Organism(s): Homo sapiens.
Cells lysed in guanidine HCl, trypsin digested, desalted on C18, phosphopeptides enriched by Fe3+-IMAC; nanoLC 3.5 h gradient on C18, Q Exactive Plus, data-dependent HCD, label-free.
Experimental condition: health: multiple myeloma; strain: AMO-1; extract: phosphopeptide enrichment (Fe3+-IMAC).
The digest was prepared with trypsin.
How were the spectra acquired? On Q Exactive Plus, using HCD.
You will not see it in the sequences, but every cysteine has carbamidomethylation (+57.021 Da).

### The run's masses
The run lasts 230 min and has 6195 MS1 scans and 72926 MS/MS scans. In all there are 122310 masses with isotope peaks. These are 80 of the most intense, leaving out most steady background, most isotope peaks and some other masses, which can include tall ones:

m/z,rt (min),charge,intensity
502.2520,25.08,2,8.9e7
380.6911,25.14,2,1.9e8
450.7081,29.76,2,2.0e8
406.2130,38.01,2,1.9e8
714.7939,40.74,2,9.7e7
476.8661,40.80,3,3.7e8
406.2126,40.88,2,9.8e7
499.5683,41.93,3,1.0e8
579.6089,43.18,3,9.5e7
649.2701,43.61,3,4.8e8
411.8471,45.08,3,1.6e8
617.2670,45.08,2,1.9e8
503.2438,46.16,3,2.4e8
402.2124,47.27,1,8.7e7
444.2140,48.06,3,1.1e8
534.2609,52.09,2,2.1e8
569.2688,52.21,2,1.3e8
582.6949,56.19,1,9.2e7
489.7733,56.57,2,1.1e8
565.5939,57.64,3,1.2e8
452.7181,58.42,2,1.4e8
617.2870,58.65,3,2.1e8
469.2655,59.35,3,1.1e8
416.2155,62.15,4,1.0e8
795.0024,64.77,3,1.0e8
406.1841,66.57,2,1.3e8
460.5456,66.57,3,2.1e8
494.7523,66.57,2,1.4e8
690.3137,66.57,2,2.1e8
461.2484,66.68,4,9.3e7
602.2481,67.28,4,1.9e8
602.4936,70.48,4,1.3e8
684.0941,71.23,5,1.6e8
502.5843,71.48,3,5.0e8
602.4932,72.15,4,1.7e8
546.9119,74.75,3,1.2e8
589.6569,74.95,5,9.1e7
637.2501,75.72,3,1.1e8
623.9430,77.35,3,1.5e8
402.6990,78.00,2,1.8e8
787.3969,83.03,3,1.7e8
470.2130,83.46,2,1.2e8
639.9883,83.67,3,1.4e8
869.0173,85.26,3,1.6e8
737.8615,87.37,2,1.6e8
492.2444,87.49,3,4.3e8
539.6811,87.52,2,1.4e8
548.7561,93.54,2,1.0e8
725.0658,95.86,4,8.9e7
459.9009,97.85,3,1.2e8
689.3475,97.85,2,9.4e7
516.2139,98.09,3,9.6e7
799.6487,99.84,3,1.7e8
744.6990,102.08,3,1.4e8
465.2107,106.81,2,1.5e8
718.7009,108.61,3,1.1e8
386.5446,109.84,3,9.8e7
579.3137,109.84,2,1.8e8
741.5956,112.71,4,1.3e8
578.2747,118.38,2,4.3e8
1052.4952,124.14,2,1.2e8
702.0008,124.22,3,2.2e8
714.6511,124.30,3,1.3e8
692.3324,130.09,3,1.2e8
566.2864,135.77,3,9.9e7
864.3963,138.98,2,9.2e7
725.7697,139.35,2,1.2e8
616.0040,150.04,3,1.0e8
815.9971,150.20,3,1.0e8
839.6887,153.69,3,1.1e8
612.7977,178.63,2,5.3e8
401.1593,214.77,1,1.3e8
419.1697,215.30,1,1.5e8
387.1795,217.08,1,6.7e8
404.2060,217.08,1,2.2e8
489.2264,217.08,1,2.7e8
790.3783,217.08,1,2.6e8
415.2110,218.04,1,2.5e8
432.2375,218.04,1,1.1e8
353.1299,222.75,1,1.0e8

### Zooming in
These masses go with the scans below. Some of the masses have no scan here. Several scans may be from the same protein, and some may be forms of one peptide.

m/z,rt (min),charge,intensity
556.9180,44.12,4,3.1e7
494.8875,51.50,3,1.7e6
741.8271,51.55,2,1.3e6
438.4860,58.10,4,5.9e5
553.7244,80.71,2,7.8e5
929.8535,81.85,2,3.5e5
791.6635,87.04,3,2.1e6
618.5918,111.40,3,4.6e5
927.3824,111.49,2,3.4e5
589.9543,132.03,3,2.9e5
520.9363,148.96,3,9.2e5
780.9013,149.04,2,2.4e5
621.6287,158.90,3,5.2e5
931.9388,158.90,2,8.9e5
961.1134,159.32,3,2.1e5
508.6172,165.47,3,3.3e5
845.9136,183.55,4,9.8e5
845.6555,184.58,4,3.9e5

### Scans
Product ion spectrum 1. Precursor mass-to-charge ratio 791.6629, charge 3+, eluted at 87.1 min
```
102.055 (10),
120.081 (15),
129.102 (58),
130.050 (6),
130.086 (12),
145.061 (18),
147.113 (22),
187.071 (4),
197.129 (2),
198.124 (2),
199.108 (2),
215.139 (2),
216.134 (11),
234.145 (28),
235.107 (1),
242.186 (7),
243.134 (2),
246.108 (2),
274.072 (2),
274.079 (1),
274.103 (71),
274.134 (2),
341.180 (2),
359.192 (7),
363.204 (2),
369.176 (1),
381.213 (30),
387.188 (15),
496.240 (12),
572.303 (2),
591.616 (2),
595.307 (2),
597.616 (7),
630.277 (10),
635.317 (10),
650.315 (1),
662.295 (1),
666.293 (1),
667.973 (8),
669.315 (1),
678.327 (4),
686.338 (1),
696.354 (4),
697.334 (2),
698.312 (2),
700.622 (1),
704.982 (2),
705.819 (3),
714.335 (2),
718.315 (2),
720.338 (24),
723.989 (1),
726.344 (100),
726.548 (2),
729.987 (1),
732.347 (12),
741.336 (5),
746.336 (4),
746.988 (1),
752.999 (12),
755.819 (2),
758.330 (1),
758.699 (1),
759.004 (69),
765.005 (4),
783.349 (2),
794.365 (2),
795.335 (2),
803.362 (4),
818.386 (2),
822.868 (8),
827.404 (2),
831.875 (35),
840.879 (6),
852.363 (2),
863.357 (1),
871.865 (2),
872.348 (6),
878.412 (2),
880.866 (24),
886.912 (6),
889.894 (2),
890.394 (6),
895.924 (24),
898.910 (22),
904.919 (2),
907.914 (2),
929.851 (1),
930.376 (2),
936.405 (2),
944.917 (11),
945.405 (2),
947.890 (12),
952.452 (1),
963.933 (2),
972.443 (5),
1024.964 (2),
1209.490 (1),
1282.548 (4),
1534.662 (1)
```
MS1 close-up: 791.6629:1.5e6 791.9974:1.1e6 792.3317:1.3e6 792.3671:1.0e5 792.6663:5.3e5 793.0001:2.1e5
Annotation: [(147.113, "y1 +K"), (234.145, "y2 +S"), (381.213, "y3 +F"), (496.240, "y4 +D"), (595.307, "y5 +V"), (696.354, "y6 +T"), (863.357, "y7 +S(ph)"), (929.851, "y17++"), (145.061, "b2 +SG"), (274.103, "b3 +E"), (387.188, "b4 +I"), (572.303, "b6 +KG"), (755.819, "b15++"), (129.102, "y1-H2O"), (130.086, "y1-NH3"), (216.134, "y2-H2O"), (363.204, "y3-H2O"), (795.335, "y15-H3PO4++"), (880.866, "y17-H3PO4++"), (944.917, "y18-H3PO4++"), (369.176, "b4-H2O"), (669.315, "b7-NH3"), (726.344, "b8-NH3"), (890.394, "b18-H3PO4++"), (930.376, "b18-H2O++"), (947.890, "b19-H3PO4++"), (246.108, "a3"), (359.192, "a4"), (759.004, "parent-H3PO4+++"), (187.071, "int. GE"), (215.139, "int. EI-CO"), (235.107, "int. FS"), (242.186, "int. IK"), (243.134, "int. EI"), (102.055, "E immonium"), (120.081, "F immonium")]
Candidates:
* SGEIKGNGSGGS(ph)RENS(ph)TVDFSK [toss-up]
* SGEIKGNGS(ph)GGSRENS(ph)TVDFSK [toss-up]
Protein: Sodium bicarbonate cotransporter 3 (SLC4A7, Q9Y6M7)

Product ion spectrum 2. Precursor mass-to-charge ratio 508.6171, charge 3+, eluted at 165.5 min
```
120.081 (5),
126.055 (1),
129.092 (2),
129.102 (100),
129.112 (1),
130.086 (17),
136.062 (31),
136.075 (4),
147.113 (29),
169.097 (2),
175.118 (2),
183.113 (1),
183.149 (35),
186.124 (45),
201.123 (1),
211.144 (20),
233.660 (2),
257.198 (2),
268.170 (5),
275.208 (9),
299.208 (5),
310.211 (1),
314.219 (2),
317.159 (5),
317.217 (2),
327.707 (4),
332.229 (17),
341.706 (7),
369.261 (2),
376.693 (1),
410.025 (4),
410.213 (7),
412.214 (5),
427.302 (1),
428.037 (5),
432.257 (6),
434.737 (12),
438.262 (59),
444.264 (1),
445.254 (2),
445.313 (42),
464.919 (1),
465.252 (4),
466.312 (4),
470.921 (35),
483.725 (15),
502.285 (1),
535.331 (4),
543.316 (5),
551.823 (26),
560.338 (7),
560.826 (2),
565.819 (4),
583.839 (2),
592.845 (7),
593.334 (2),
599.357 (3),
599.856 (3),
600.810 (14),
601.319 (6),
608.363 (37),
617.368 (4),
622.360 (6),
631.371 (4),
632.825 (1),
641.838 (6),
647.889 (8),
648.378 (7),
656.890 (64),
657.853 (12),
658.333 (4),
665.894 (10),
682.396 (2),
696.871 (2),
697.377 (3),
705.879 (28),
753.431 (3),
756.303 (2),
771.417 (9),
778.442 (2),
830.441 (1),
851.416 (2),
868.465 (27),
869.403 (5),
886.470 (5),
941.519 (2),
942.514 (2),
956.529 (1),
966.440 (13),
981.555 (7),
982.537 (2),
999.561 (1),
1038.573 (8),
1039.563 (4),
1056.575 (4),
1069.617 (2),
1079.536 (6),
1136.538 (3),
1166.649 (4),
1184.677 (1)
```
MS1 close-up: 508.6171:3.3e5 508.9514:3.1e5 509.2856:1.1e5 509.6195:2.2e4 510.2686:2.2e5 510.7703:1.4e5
Annotation: [(147.113, "y1 +K"), (275.208, "y2 +K"), (332.229, "y3 +G"), (445.313, "y4 +I"), (560.338, "y5 +D"), (631.371, "y6 +A"), (778.442, "y7 +F"), (600.810, "y10++ +VRS(ph)"), (705.879, "y12++ +PL"), (470.921, "y12+++"), (211.144, "b2 +IP"), (1079.536, "b9"), (129.102, "y1-H2O"), (130.086, "y1-NH3"), (257.198, "y2-H2O"), (314.219, "y3-H2O"), (427.302, "y4-H2O"), (543.316, "y5-NH3"), (502.285, "y9-H3PO4++"), (551.823, "y10-H3PO4++"), (608.363, "y11-H3PO4++"), (656.890, "y12-H3PO4++"), (696.871, "y12-H2O++"), (981.555, "b9-H3PO4"), (183.149, "a2"), (299.208, "int. IGK"), (310.211, "int. PLV"), (369.261, "int. LVR"), (466.312, "int. PLVR"), (120.081, "F immonium"), (129.112, "R immonium"), (697.377, "y12-H2O++ M+1")]
Candidates:
* IPLVRS(ph)FADIGKK [likely]
* IPIVRS(ph)FADIGKK [long shot]
Protein: Sodium bicarbonate cotransporter 3 (SLC4A7, Q9Y6M7) (or a close relative)

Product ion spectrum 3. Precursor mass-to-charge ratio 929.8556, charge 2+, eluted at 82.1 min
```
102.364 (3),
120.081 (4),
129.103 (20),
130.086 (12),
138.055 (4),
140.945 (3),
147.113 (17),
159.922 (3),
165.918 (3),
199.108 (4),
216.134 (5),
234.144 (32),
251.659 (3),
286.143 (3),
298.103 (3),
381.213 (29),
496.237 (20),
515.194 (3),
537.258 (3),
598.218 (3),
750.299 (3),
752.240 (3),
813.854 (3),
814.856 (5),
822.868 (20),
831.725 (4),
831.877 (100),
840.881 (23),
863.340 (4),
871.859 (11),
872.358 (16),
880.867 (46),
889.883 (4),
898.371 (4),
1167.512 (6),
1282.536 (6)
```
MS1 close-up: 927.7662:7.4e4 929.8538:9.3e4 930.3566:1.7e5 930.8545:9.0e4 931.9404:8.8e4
Annotation: [(147.113, "y1 +K"), (234.144, "y2 +S"), (381.213, "y3 +F"), (496.237, "y4 +D"), (129.103, "y1-H2O"), (130.086, "y1-NH3"), (216.134, "y2-H2O"), (898.371, "b10-H3PO4"), (880.867, "parent-H3PO4++"), (120.081, "F immonium")]
Candidates:
* GNGS(ph)GGSRENS(ph)TVDFSK [toss-up]
* GNGS(ph)GGSRENST(ph)VDFSK [long shot]
* GNGSGGS(ph)RENS(ph)TVDFSK [long shot]
* GNGSGGS(ph)RENST(ph)VDFSK [long shot]
Protein: Sodium bicarbonate cotransporter 3 (SLC4A7, Q9Y6M7)

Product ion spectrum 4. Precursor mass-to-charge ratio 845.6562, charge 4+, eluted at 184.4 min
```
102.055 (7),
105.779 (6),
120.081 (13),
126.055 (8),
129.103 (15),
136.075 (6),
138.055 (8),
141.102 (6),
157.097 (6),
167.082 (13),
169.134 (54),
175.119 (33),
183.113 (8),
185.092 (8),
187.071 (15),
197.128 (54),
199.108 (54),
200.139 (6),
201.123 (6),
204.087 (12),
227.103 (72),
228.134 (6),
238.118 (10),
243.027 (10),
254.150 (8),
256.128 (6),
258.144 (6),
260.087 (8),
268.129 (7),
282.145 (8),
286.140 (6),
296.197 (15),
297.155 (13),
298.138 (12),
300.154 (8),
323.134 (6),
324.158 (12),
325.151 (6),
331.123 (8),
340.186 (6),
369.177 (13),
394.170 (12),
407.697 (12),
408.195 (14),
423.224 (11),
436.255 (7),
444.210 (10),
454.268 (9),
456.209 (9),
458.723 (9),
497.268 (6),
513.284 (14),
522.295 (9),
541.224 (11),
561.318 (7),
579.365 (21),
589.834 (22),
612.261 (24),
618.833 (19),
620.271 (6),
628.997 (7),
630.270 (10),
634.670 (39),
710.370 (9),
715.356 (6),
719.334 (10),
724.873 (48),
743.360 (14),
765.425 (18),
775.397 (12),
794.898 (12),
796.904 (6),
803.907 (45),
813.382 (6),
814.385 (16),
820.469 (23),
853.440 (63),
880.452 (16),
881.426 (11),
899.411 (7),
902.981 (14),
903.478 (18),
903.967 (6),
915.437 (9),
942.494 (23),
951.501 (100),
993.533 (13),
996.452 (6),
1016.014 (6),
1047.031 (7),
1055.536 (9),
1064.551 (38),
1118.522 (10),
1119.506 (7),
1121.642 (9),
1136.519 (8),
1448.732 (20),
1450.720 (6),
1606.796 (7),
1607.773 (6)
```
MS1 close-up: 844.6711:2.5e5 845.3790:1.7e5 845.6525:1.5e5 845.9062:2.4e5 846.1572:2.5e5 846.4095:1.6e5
Annotation: [(175.119, "y1 +R"), (579.365, "y4 +YIK"), (765.425, "y6 +AD"), (880.452, "y7 +D"), (993.533, "y8 +L"), (497.268, "y8++"), (1121.642, "y9 +K"), (561.318, "y9++"), (618.833, "y10++ +D"), (1448.732, "y12 +PD"), (724.873, "y12++"), (775.397, "y13++ +T"), (1606.796, "y14 +G"), (803.907, "y14++"), (853.440, "y15++ +V"), (902.981, "y16++ +V"), (951.501, "y17++ +P"), (634.670, "y17+++"), (1016.014, "y18++ +E"), (1064.551, "y19++ +P"), (187.071, "b2 +EG"), (300.154, "b3 +L"), (444.210, "b5 +SG"), (630.270, "b7 +DA"), (743.360, "b8 +L"), (200.139, "y3-NH3++"), (794.898, "y14-H2O++"), (942.494, "y17-H2O++"), (1055.536, "y19-H2O++"), (282.145, "b3-H2O"), (369.177, "b4-H2O"), (541.224, "b6-H2O"), (612.261, "b7-H2O"), (899.411, "b10-H3PO4"), (996.452, "b11-H3PO4"), (102.055, "a1"), (129.103, "int. VG-CO"), (157.097, "int. VG"), (167.082, "int. PS-H2O"), (169.134, "int. PV-CO"), (183.113, "int. LS-H2O"), (185.092, "int. PS"), (197.128, "int. PV"), (199.108, "int. TP"), (201.123, "int. LS"), (227.103, "int. PE"), (238.118, "int. PSA-H2O"), (256.128, "int. PSA"), (258.144, "int. GLS"), (260.087, "int. SGD"), (296.197, "int. PVV"), (298.138, "int. APE"), (324.158, "int. PEP"), (331.123, "int. SGDA"), (423.224, "int. PEPV"), (454.268, "int. PVVGT"), (456.209, "int. PDDK"), (522.295, "int. PEPVV"), (136.075, "Y immonium"), (903.478, "y16++ M+1")]
Candidates:
* EGLSGDALSS(ph)PSAPEPVVGTPDDKLDADYIKR [likely]
* EGLSGDALS(ph)SPSAPEPVVGTPDDKLDADYIKR [long shot]
* EGLSGDALSSPS(ph)APEPVVGTPDDKLDADYIKR [long shot]
Protein: SEC14-like protein 1 (SEC14L1, Q92503)

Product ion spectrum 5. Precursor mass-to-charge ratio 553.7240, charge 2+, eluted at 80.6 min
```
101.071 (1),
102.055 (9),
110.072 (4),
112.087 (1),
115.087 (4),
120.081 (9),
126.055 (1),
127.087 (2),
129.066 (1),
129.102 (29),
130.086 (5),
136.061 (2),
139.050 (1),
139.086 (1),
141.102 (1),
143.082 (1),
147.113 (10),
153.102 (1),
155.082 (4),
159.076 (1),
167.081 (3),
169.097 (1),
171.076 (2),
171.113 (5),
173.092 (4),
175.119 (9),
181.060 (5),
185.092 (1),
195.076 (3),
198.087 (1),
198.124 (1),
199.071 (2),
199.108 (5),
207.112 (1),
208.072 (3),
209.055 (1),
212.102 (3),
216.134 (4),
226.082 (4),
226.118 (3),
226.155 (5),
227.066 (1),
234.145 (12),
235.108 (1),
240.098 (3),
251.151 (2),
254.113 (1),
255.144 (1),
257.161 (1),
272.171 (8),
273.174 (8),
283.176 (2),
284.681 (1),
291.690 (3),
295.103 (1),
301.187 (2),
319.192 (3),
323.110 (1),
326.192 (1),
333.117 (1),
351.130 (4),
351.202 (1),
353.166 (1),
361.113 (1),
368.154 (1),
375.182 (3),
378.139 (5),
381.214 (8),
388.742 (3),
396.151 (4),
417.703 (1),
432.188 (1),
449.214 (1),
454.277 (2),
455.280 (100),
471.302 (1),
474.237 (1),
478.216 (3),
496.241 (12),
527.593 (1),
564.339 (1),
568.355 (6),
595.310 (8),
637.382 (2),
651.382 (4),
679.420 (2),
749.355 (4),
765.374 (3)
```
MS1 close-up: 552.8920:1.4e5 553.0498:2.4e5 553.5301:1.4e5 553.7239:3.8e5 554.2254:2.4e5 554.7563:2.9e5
Annotation: [(147.113, "y1 +K"), (234.145, "y2 +S"), (381.214, "y3 +F"), (496.241, "y4 +D"), (595.310, "y5 +V"), (129.102, "y1-H2O"), (130.086, "y1-NH3"), (216.134, "y2-H2O"), (765.374, "y7-H3PO4"), (226.082, "b2-H2O"), (227.066, "b2-NH3"), (102.055, "a1"), (120.081, "F immonium")]
Candidates:
* ENS(ph)TVDFSK [likely]
* ENST(ph)VDFSK [long shot]
Protein: Sodium bicarbonate cotransporter 3 (SLC4A7, Q9Y6M7) (or a close relative)

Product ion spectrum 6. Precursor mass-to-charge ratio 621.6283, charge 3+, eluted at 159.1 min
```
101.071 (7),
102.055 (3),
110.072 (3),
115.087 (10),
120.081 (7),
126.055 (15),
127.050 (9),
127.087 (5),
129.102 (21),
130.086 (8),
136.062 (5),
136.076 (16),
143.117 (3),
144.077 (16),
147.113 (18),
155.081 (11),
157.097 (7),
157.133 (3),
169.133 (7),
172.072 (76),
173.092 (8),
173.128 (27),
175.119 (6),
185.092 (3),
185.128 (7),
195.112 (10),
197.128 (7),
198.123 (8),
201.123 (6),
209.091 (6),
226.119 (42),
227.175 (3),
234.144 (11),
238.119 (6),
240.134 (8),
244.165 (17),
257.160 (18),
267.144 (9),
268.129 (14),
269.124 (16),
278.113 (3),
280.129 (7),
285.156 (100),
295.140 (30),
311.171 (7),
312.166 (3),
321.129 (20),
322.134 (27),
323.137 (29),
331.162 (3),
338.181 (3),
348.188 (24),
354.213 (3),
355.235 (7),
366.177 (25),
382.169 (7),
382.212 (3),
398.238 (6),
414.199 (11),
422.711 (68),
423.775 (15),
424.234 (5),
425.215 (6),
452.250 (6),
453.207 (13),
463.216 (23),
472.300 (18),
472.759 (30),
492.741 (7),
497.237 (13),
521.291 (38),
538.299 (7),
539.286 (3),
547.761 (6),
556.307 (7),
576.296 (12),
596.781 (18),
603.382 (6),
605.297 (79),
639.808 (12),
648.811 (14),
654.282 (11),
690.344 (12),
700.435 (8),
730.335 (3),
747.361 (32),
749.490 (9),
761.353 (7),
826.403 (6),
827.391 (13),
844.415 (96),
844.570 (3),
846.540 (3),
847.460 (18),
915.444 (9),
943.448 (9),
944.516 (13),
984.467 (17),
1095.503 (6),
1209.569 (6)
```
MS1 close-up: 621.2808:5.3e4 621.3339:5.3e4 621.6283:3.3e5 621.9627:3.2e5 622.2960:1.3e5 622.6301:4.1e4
Annotation: [(147.113, "y1 +K"), (234.144, "y2 +S"), (348.188, "y3 +N"), (463.216, "y4 +D"), (576.296, "y5 +L"), (690.344, "y6 +N"), (747.361, "y7 +G"), (844.415, "y8 +P"), (422.711, "y8++"), (915.444, "y9 +A"), (654.282, "y12++ +PQS(ph)"), (172.072, "b2 +NG"), (285.156, "b3 +I"), (398.238, "b4 +L"), (556.307, "b6 +AS"), (129.102, "y1-H2O"), (130.086, "y1-NH3"), (331.162, "y3-NH3"), (730.335, "y7-NH3"), (826.403, "y8-H2O"), (827.391, "y8-NH3"), (414.199, "y8-NH3++"), (984.467, "y10-H3PO4"), (492.741, "y10-H3PO4++"), (605.297, "y12-H3PO4++"), (648.811, "y13-H3PO4++"), (267.144, "b3-H2O"), (268.129, "b3-NH3"), (452.250, "b5-NH3"), (538.299, "b6-H2O"), (539.286, "b6-NH3"), (144.077, "a2"), (257.160, "a3"), (127.087, "int. PG-CO"), (155.081, "int. PG"), (157.097, "int. SP-CO"), (157.133, "int. LA-CO"), (185.092, "int. SP"), (185.128, "int. LA"), (198.123, "int. PQ-CO"), (226.119, "int. PQ"), (227.175, "int. IL"), (269.124, "int. PGN"), (355.235, "int. GILA"), (497.237, "int. PGNLD"), (101.071, "Q immonium")]
Candidates:
* NGILASPQS(ph)APGNLDNSK [near certain]
Protein: a variant or close relative of Sodium bicarbonate cotransporter 3 (SLC4A7, Q9Y6M7)

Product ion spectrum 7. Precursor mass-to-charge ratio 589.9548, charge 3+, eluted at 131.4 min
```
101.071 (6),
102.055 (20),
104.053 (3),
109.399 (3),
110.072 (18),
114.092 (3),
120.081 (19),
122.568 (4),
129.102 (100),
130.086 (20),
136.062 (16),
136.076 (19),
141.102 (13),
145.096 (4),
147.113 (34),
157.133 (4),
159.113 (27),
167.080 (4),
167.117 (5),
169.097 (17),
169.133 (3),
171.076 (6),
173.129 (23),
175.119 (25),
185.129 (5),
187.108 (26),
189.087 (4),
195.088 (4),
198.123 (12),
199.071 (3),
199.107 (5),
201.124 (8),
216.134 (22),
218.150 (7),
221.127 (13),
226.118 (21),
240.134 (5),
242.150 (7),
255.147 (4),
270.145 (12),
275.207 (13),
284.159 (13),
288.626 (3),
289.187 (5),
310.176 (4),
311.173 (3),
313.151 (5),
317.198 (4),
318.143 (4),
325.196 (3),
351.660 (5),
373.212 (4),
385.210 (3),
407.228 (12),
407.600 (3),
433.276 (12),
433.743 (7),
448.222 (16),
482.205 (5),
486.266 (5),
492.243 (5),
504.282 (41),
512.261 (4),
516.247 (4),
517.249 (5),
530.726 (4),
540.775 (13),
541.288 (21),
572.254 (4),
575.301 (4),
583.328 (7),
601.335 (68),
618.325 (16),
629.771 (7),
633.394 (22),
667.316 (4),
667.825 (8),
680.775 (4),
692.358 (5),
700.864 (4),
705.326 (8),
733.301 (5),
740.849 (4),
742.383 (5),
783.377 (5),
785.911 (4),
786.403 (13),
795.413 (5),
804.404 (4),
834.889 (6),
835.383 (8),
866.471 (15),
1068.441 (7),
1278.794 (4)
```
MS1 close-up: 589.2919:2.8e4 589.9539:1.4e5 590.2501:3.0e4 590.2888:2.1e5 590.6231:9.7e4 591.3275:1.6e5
Annotation: [(147.113, "y1 +K"), (310.176, "y2 +Y"), (407.228, "y3 +P"), (504.282, "y4 +P"), (601.335, "y5 +P"), (385.210, "y7++ +PA"), (866.471, "y8 +P"), (433.743, "y8++"), (517.249, "y9++ +S(ph)"), (667.316, "y12++ +SGR"), (740.849, "y13++ +F"), (834.889, "y15++ +ST"), (187.108, "b2 +VS"), (129.102, "y1-H2O"), (130.086, "y1-NH3"), (618.325, "y12-H3PO4++"), (742.383, "y14-H3PO4++"), (785.911, "y15-H3PO4++"), (169.097, "b2-H2O"), (270.145, "b3-H2O"), (804.404, "b8-H3PO4"), (159.113, "a2"), (120.081, "F immonium"), (136.076, "Y immonium"), (835.383, "y15++ M+1")]
Candidates:
* VSTFSGRS(ph)PPAPPPYK [likely]
* VSTFS(ph)GRSPPAPPPYK [long shot]
Protein: Histone-lysine N-methyltransferase 2B (KMT2B, Q9UMN6)

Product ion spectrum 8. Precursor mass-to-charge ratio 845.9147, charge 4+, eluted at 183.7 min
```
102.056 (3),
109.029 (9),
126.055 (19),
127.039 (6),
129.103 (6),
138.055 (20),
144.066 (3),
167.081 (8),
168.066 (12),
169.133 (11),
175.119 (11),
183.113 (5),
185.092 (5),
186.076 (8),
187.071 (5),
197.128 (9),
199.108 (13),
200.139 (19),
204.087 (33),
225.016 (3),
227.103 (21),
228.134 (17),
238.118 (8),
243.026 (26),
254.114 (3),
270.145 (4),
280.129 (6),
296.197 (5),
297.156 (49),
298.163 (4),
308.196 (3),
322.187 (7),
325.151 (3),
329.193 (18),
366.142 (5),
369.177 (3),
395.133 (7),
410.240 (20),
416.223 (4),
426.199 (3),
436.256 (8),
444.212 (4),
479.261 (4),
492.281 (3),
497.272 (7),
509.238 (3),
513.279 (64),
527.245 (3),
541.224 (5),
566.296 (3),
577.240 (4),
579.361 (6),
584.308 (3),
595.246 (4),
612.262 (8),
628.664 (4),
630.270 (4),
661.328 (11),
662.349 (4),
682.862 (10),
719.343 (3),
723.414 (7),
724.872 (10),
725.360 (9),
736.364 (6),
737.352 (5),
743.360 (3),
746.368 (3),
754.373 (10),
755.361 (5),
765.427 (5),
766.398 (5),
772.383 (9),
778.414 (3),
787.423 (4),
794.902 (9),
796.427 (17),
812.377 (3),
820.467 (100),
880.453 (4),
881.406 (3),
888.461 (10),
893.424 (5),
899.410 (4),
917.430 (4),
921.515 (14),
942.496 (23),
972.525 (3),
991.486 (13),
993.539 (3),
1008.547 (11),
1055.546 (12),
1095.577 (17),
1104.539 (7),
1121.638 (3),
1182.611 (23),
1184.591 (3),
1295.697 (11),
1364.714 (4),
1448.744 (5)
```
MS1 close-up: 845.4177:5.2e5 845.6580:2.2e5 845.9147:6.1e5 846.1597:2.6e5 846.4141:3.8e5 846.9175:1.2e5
Annotation: [(175.119, "y1 +R"), (579.361, "y4 +YIK"), (765.427, "y6 +AD"), (880.453, "y7 +D"), (993.539, "y8 +L"), (497.272, "y8++"), (1121.638, "y9 +K"), (1448.744, "y12 +PDD"), (724.872, "y12++"), (893.424, "y15++ +VGT(ph)"), (991.486, "y17++ +PV"), (661.328, "y17+++"), (1104.539, "y19++ +PE"), (187.071, "b2 +EG"), (444.212, "b5 +LSG"), (630.270, "b7 +DA"), (743.360, "b8 +L"), (917.430, "b10 +SS"), (200.139, "y3-NH3++"), (766.398, "y13-H3PO4++"), (794.902, "y14-H3PO4++"), (942.496, "y17-H3PO4++"), (1055.546, "y19-H3PO4++"), (369.177, "b4-H2O"), (426.199, "b5-H2O"), (541.224, "b6-H2O"), (612.262, "b7-H2O"), (812.377, "b9-H2O"), (899.410, "b10-H2O"), (102.056, "a1"), (296.197, "int. PVV")]
Candidates:
* EGLSGDALSSPSAPEPVVGT(ph)PDDKLDADYIKR with an M+1 precursor [very likely]
Protein: SEC14-like protein 1 (SEC14L1, Q92503)

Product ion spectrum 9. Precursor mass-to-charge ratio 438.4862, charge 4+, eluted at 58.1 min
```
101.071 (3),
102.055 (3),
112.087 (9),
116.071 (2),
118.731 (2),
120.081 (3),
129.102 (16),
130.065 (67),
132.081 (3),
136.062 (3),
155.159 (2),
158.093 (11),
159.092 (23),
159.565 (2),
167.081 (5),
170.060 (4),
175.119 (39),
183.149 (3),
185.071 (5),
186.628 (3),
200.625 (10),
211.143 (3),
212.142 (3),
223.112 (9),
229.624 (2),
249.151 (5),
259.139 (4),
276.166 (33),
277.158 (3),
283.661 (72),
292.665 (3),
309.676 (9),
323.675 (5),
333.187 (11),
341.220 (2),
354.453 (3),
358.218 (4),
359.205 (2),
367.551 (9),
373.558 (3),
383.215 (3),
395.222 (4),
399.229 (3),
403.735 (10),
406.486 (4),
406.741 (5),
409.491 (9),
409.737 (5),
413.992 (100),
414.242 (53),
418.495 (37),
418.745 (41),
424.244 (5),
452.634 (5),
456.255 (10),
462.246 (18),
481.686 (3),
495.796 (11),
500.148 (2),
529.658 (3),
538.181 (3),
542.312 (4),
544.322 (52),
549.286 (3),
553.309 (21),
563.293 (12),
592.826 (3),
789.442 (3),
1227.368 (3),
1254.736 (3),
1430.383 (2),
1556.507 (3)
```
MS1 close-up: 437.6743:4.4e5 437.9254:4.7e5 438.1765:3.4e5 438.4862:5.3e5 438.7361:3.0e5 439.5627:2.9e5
Annotation: [(175.119, "y1 +R"), (359.205, "y3 +PS"), (456.255, "y4 +P"), (553.309, "y5 +P"), (277.158, "y5++"), (403.735, "y7++ +PR"), (495.796, "y9++ +LA"), (544.322, "y10++ +P"), (200.625, "b3++ +SRR"), (249.151, "b4++ +P"), (158.093, "y1-NH3"), (789.442, "y7-NH3"), (395.222, "y7-NH3++"), (383.215, "b3-NH3"), (283.661, "b5-H3PO4++"), (424.244, "b8-H3PO4++"), (413.992, "parent-H3PO4++++"), (183.149, "int. PL-CO"), (211.143, "int. PL"), (112.087, "R-NH3 immonium"), (414.242, "parent-H3PO4++++ M+1")]
Candidates:
* SRRPS(ph)PLAPRPPPSR [near certain]
Protein: Histone-lysine N-methyltransferase 2B (KMT2B, Q9UMN6)

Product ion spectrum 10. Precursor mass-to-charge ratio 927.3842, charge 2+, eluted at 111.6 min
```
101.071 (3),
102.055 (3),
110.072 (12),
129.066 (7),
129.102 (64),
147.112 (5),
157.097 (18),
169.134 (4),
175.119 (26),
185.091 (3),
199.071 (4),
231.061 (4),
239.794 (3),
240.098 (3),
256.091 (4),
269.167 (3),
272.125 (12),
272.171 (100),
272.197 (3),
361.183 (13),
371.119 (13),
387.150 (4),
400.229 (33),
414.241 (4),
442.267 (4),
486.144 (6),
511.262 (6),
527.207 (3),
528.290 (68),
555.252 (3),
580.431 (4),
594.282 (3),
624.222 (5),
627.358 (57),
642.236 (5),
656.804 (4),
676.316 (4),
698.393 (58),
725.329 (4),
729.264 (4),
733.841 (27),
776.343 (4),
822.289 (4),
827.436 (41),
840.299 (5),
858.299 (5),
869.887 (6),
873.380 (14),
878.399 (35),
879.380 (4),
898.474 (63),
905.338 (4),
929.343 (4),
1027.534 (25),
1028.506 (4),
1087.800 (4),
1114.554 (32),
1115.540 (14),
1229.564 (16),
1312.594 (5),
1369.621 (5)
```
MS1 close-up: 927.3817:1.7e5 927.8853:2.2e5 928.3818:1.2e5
Annotation: [(175.119, "y1 +R"), (272.171, "y2 +P"), (400.229, "y3 +Q"), (528.290, "y4 +Q"), (627.358, "y5 +V"), (698.393, "y6 +A"), (827.436, "y7 +E"), (898.474, "y8 +A"), (1114.554, "y10 +SE"), (1229.564, "y11 +D"), (157.097, "b2 +GV"), (272.125, "b3 +D"), (387.150, "b4 +D"), (511.262, "y4-NH3"), (656.804, "y12-H3PO4++"), (1369.621, "y13-H3PO4"), (527.207, "b6-H3PO4"), (642.236, "b7-H3PO4"), (729.264, "b8-H3PO4"), (929.343, "b10-H3PO4"), (129.102, "a2"), (878.399, "parent-H3PO4++"), (231.061, "int. DD"), (101.071, "Q immonium"), (102.055, "E immonium")]
Candidates:
* GVDDGT(ph)DSEAEAVQQPR [near certain]
Protein: Histone-lysine N-methyltransferase 2B (KMT2B, Q9UMN6)

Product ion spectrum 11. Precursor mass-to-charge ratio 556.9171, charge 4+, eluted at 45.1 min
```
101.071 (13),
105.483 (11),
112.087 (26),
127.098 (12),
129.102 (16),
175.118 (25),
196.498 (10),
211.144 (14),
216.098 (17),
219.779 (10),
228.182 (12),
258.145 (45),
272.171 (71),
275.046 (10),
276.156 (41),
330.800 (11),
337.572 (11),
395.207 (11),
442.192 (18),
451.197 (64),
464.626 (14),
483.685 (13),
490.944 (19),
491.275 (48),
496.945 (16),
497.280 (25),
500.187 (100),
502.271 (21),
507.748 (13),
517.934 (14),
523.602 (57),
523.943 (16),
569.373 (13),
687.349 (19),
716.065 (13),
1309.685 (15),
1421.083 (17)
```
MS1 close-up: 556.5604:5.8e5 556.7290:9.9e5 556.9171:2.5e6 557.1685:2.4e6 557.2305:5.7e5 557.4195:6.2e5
Annotation: nothing assigned
Candidates: no reliable match

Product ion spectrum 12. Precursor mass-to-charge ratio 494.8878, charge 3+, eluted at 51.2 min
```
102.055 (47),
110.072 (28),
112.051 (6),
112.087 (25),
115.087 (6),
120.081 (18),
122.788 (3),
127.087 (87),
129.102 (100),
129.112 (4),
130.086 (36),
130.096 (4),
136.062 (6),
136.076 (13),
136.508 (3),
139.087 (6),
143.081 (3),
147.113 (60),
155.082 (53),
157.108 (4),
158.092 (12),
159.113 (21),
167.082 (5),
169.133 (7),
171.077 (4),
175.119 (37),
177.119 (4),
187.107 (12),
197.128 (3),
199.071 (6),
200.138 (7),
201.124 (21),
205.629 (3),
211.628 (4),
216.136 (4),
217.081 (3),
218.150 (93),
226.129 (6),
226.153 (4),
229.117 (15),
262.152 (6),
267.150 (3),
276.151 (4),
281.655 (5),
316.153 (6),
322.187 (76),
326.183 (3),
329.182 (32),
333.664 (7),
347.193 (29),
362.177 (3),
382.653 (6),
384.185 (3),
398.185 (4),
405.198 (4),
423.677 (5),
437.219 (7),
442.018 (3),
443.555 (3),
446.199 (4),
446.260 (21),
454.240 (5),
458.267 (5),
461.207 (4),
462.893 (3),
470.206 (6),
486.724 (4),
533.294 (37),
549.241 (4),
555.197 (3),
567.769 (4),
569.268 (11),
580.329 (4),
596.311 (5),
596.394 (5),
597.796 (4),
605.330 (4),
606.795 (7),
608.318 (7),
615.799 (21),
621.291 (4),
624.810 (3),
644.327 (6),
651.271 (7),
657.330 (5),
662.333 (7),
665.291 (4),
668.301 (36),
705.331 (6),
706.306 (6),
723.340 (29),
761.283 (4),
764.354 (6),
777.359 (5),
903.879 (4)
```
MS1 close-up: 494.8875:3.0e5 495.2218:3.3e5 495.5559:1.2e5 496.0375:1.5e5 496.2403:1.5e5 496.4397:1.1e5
Annotation: [(147.113, "y1 +K"), (218.150, "y2 +A"), (347.193, "y3 +E"), (446.260, "y4 +V"), (533.294, "y5 +S"), (267.150, "y5++"), (662.333, "y6 +E"), (777.359, "y7 +D"), (155.082, "b2 +GP"), (205.629, "b4++ +VR"), (129.102, "y1-H2O"), (130.086, "y1-NH3"), (200.138, "y2-H2O"), (201.124, "y2-NH3"), (329.182, "y3-H2O"), (644.327, "y6-H2O"), (615.799, "y11-H3PO4++"), (608.318, "b6-H3PO4"), (723.340, "b7-H3PO4"), (362.177, "b7-H3PO4++"), (127.087, "a2"), (226.153, "a3"), (159.113, "int. SV-CO"), (169.133, "int. PV-CO"), (187.107, "int. SV"), (197.128, "int. PV"), (199.071, "int. ES-H2O"), (217.081, "int. ES"), (229.117, "int. VE"), (316.153, "int. ESV"), (102.055, "E immonium"), (112.087, "R-NH3 immonium")]
Candidates:
* GPVRS(ph)EDESVEAK [near certain]
Protein: Histone-lysine N-methyltransferase 2B (KMT2B, Q9UMN6)

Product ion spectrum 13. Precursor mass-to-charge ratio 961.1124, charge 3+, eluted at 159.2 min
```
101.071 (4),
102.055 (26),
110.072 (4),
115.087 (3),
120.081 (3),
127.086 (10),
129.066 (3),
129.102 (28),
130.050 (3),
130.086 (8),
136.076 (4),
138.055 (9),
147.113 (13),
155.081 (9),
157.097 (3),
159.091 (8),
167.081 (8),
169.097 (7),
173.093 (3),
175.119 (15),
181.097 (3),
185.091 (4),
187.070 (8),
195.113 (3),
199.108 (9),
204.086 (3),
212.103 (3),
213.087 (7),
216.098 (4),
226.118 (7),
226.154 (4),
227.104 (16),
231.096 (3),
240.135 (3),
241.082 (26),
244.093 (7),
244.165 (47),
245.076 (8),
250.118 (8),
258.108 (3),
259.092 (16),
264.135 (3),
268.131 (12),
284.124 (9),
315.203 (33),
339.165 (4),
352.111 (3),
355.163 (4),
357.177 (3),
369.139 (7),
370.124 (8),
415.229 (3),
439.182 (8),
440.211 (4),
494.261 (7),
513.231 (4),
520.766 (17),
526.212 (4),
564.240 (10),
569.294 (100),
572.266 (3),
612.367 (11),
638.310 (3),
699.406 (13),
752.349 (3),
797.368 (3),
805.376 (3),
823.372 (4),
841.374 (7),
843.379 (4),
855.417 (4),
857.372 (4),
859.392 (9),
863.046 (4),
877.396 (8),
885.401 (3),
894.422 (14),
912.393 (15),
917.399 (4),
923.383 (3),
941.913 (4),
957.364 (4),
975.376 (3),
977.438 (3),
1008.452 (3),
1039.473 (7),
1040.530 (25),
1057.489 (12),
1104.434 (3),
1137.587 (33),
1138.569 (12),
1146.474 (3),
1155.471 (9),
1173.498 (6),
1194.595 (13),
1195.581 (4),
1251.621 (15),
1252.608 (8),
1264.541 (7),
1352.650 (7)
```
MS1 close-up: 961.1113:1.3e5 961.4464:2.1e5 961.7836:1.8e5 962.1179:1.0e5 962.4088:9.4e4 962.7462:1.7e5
Annotation: [(147.113, "y1 +K"), (244.165, "y2 +P"), (315.203, "y3 +A"), (612.367, "y6 +PTV"), (699.406, "y7 +S"), (1040.530, "y10 +PED"), (520.766, "y10++"), (1137.587, "y11 +P"), (569.294, "y11++"), (1194.595, "y12 +G"), (1251.621, "y13 +G"), (1352.650, "y14 +T"), (129.066, "b2 +AG"), (226.118, "b3 +P"), (355.163, "b4 +E"), (513.231, "b6 +GT"), (975.376, "b10"), (1173.498, "b12 +PT"), (129.102, "y1-H2O"), (130.086, "y1-NH3"), (226.154, "y2-H2O"), (877.396, "b10-H3PO4"), (957.364, "b10-H2O"), (1155.471, "b12-H2O"), (101.071, "a2"), (127.086, "int. GP-CO"), (155.081, "int. GP"), (157.097, "int. PS-CO"), (167.081, "int. PS-H2O"), (169.097, "int. AP"), (173.093, "int. TA"), (181.097, "int. PT-H2O"), (185.091, "int. PS"), (187.070, "int. EG"), (195.113, "int. PP"), (199.108, "int. PT"), (212.103, "int. GGP"), (216.098, "int. TGG"), (227.104, "int. PE"), (245.076, "int. ED"), (284.124, "int. GPE"), (357.177, "int. PSTA"), (439.182, "int. PPED"), (494.261, "int. PPTPT"), (526.212, "int. PPEDS"), (102.055, "E immonium")]
Candidates:
* AGPEGTS(ph)PPTPTPSTATGGPPEDSPTVAPK [very likely]
* AGPEGTSPPT(ph)PTPSTATGGPPEDSPTVAPK [long shot]
Protein: Histone-lysine N-methyltransferase 2B (KMT2B, Q9UMN6)

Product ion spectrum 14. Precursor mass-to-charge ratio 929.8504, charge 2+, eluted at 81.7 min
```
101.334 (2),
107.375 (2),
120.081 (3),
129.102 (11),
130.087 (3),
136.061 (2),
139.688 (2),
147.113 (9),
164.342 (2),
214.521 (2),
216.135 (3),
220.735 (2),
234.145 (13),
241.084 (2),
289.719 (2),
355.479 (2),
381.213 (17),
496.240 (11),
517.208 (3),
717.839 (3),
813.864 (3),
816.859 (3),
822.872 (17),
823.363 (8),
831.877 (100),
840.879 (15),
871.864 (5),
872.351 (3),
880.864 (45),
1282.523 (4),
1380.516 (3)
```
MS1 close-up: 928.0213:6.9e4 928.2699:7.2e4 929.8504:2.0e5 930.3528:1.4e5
Annotation: [(147.113, "y1 +K"), (234.145, "y2 +S"), (381.213, "y3 +F"), (496.240, "y4 +D"), (129.102, "y1-H2O"), (130.087, "y1-NH3"), (216.135, "y2-H2O"), (1380.516, "b14-H3PO4"), (880.864, "parent-H3PO4++"), (120.081, "F immonium")]
Candidates:
* GNGS(ph)GGSRENS(ph)TVDFSK [long shot]
* GNGS(ph)GGS(ph)RENSTVDFSK [long shot]
* GNGSGGS(ph)RENS(ph)TVDFSK [long shot]
* GNGS(ph)GGSRENST(ph)VDFSK [long shot]
Protein: Sodium bicarbonate cotransporter 3 (SLC4A7, Q9Y6M7), if the peptide is right

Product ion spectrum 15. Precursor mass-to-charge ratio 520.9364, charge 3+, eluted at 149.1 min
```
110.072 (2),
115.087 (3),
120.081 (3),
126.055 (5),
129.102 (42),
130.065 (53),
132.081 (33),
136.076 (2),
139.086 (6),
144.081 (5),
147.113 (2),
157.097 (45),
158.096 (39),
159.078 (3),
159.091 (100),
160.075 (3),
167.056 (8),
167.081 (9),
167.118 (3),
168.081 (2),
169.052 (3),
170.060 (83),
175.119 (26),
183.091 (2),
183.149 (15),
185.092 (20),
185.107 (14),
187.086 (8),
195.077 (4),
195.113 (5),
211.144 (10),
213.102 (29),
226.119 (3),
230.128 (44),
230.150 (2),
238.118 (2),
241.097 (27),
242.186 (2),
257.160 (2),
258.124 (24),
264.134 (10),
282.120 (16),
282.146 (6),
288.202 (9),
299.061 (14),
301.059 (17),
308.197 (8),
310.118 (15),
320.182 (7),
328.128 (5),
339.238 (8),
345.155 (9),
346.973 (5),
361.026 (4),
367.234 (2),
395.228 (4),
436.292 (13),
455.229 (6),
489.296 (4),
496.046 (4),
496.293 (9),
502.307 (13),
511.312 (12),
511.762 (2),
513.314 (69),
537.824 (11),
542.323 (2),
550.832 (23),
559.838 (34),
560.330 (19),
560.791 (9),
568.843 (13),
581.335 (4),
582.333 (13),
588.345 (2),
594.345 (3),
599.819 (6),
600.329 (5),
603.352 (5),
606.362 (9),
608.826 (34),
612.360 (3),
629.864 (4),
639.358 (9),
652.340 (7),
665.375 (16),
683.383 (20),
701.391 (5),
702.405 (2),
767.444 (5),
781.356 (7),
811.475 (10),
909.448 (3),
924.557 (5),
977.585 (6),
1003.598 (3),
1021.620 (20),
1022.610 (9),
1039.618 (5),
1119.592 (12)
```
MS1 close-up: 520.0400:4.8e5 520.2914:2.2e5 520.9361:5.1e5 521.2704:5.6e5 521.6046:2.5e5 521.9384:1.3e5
Annotation: [(175.119, "y1 +R"), (288.202, "y2 +L"), (513.314, "y4 +PQ"), (257.160, "y4++"), (781.356, "y6 +TS(ph)"), (909.448, "y7 +K"), (455.229, "y7++"), (1119.592, "y9 +PL"), (608.826, "y10++ +P"), (258.124, "b2 +WA"), (345.155, "b3 +S"), (652.340, "b6 +PPL"), (496.293, "y4-NH3"), (582.333, "y5-H3PO4"), (683.383, "y6-H3PO4"), (811.475, "y7-H3PO4"), (924.557, "y8-H3PO4"), (1021.620, "y9-H3PO4"), (511.312, "y9-H3PO4++"), (559.838, "y10-H3PO4++"), (599.819, "y10-H2O++"), (603.352, "y11-H3PO4++"), (230.128, "a2"), (264.134, "int. SPP-H2O"), (282.146, "int. SPP"), (308.197, "int. PPL"), (339.238, "int. PLK"), (395.228, "int. SPPL"), (436.292, "int. PPLK"), (159.091, "W immonium")]
Candidates:
* WASPPLKTS(ph)PQLR [very likely]
Protein: Histone-lysine N-methyltransferase 2B (KMT2B, Q9UMN6)

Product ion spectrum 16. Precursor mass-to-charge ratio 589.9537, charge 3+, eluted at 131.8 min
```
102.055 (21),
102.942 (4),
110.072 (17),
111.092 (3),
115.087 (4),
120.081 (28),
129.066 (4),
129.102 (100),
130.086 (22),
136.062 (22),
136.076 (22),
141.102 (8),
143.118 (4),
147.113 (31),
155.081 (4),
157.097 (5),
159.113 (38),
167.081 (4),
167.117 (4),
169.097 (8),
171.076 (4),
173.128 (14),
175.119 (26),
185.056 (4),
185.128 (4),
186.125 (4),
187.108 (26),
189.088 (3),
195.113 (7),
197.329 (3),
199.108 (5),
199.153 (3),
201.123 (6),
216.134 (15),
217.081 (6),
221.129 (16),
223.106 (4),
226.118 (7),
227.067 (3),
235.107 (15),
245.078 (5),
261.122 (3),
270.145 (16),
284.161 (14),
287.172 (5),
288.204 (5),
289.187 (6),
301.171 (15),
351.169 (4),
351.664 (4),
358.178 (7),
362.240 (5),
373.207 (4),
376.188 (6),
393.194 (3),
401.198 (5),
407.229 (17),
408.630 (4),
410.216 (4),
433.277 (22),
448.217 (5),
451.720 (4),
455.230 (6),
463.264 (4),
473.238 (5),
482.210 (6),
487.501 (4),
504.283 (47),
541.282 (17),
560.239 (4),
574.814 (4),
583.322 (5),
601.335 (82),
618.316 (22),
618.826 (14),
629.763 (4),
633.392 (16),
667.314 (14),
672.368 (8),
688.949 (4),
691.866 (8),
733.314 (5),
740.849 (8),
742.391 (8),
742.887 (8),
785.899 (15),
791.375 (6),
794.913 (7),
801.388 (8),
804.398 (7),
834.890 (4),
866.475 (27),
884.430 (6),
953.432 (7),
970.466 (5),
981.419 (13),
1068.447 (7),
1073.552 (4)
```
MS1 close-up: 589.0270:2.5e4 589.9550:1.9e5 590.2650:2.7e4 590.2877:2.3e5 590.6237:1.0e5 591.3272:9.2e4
Annotation: [(147.113, "y1 +K"), (407.229, "y3 +PY"), (504.283, "y4 +P"), (601.335, "y5 +P"), (301.171, "y5++"), (672.368, "y6 +A"), (866.475, "y8 +PP"), (667.314, "y12++"), (740.849, "y13++ +F"), (791.375, "y14++ +T"), (834.890, "y15++ +S"), (187.108, "b2 +VS"), (129.102, "y1-H2O"), (130.086, "y1-NH3"), (574.814, "y11-H3PO4++"), (691.866, "y13-H3PO4++"), (742.391, "y14-H3PO4++"), (785.899, "y15-H3PO4++"), (169.097, "b2-H2O"), (270.145, "b3-H2O"), (804.398, "b8-H3PO4"), (981.419, "b9-H2O"), (159.113, "a2"), (884.430, "parent++"), (167.117, "int. PP-CO"), (171.076, "int. ST-H2O"), (189.088, "int. ST"), (195.113, "int. PP"), (235.107, "int. FS"), (261.122, "int. PY"), (358.178, "int. PPY"), (455.230, "int. PPPY"), (120.081, "F immonium"), (136.076, "Y immonium"), (742.887, "y14-H3PO4++ M+1")]
Candidates:
* VSTFSGRS(ph)PPAPPPYK [very likely]
Protein: Histone-lysine N-methyltransferase 2B (KMT2B, Q9UMN6)

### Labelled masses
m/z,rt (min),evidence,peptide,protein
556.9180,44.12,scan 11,not assigned,-
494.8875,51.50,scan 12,GPVRS(ph)EDESVEAK,KMT2B
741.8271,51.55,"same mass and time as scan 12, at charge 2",GPVRS(ph)EDESVEAK,KMT2B
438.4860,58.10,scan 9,SRRPS(ph)PLAPRPPPSR,KMT2B
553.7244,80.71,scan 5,ENS(ph)TVDFSK (site uncertain),SLC4A7 (or a close relative)
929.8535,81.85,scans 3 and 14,GNGS(ph)GGSRENS(ph)TVDFSK (site uncertain),SLC4A7
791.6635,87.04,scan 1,SGEIKGNGSGGS(ph)RENS(ph)TVDFSK (site uncertain),SLC4A7
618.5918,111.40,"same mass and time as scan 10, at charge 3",GVDDGT(ph)DSEAEAVQQPR,KMT2B
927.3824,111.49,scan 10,GVDDGT(ph)DSEAEAVQQPR,KMT2B
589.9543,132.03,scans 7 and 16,VSTFSGRS(ph)PPAPPPYK,KMT2B
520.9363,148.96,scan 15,WASPPLKTS(ph)PQLR,KMT2B
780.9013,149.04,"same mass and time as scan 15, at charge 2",WASPPLKTS(ph)PQLR,KMT2B
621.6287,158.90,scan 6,NGILASPQS(ph)APGNLDNSK,a variant or close relative of SLC4A7
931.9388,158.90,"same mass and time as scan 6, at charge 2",NGILASPQS(ph)APGNLDNSK,a variant or close relative of SLC4A7
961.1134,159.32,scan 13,AGPEGTS(ph)PPTPTPSTATGGPPEDSPTVAPK (site uncertain),KMT2B
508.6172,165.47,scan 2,IPLVRS(ph)FADIGKK (I or L uncertain),SLC4A7 (or a close relative)
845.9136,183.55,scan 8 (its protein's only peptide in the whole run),EGLSGDALSSPSAPEPVVGT(ph)PDDKLDADYIKR with an M+1 precursor,SEC14L1 (rests on one peptide)
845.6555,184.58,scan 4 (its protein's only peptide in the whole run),EGLSGDALSS(ph)PSAPEPVVGTPDDKLDADYIKR (site uncertain),SEC14L1 (rests on one peptide)

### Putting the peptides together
- Scans 1, 2, 3, 5 and 6: 5 peptides of Sodium bicarbonate cotransporter 3 (SLC4A7, Q9Y6M7) or of its close relatives. Scan 14 may belong here too.
- Scans 7, 9, 10, 12, 13, 15 and 16: 6 peptides of Histone-lysine N-methyltransferase 2B (KMT2B, Q9UMN6). These scans cover residues 487-516, 840-852, 1913-1940, 2063-2079 and 2281-2296 of its 2715 residues.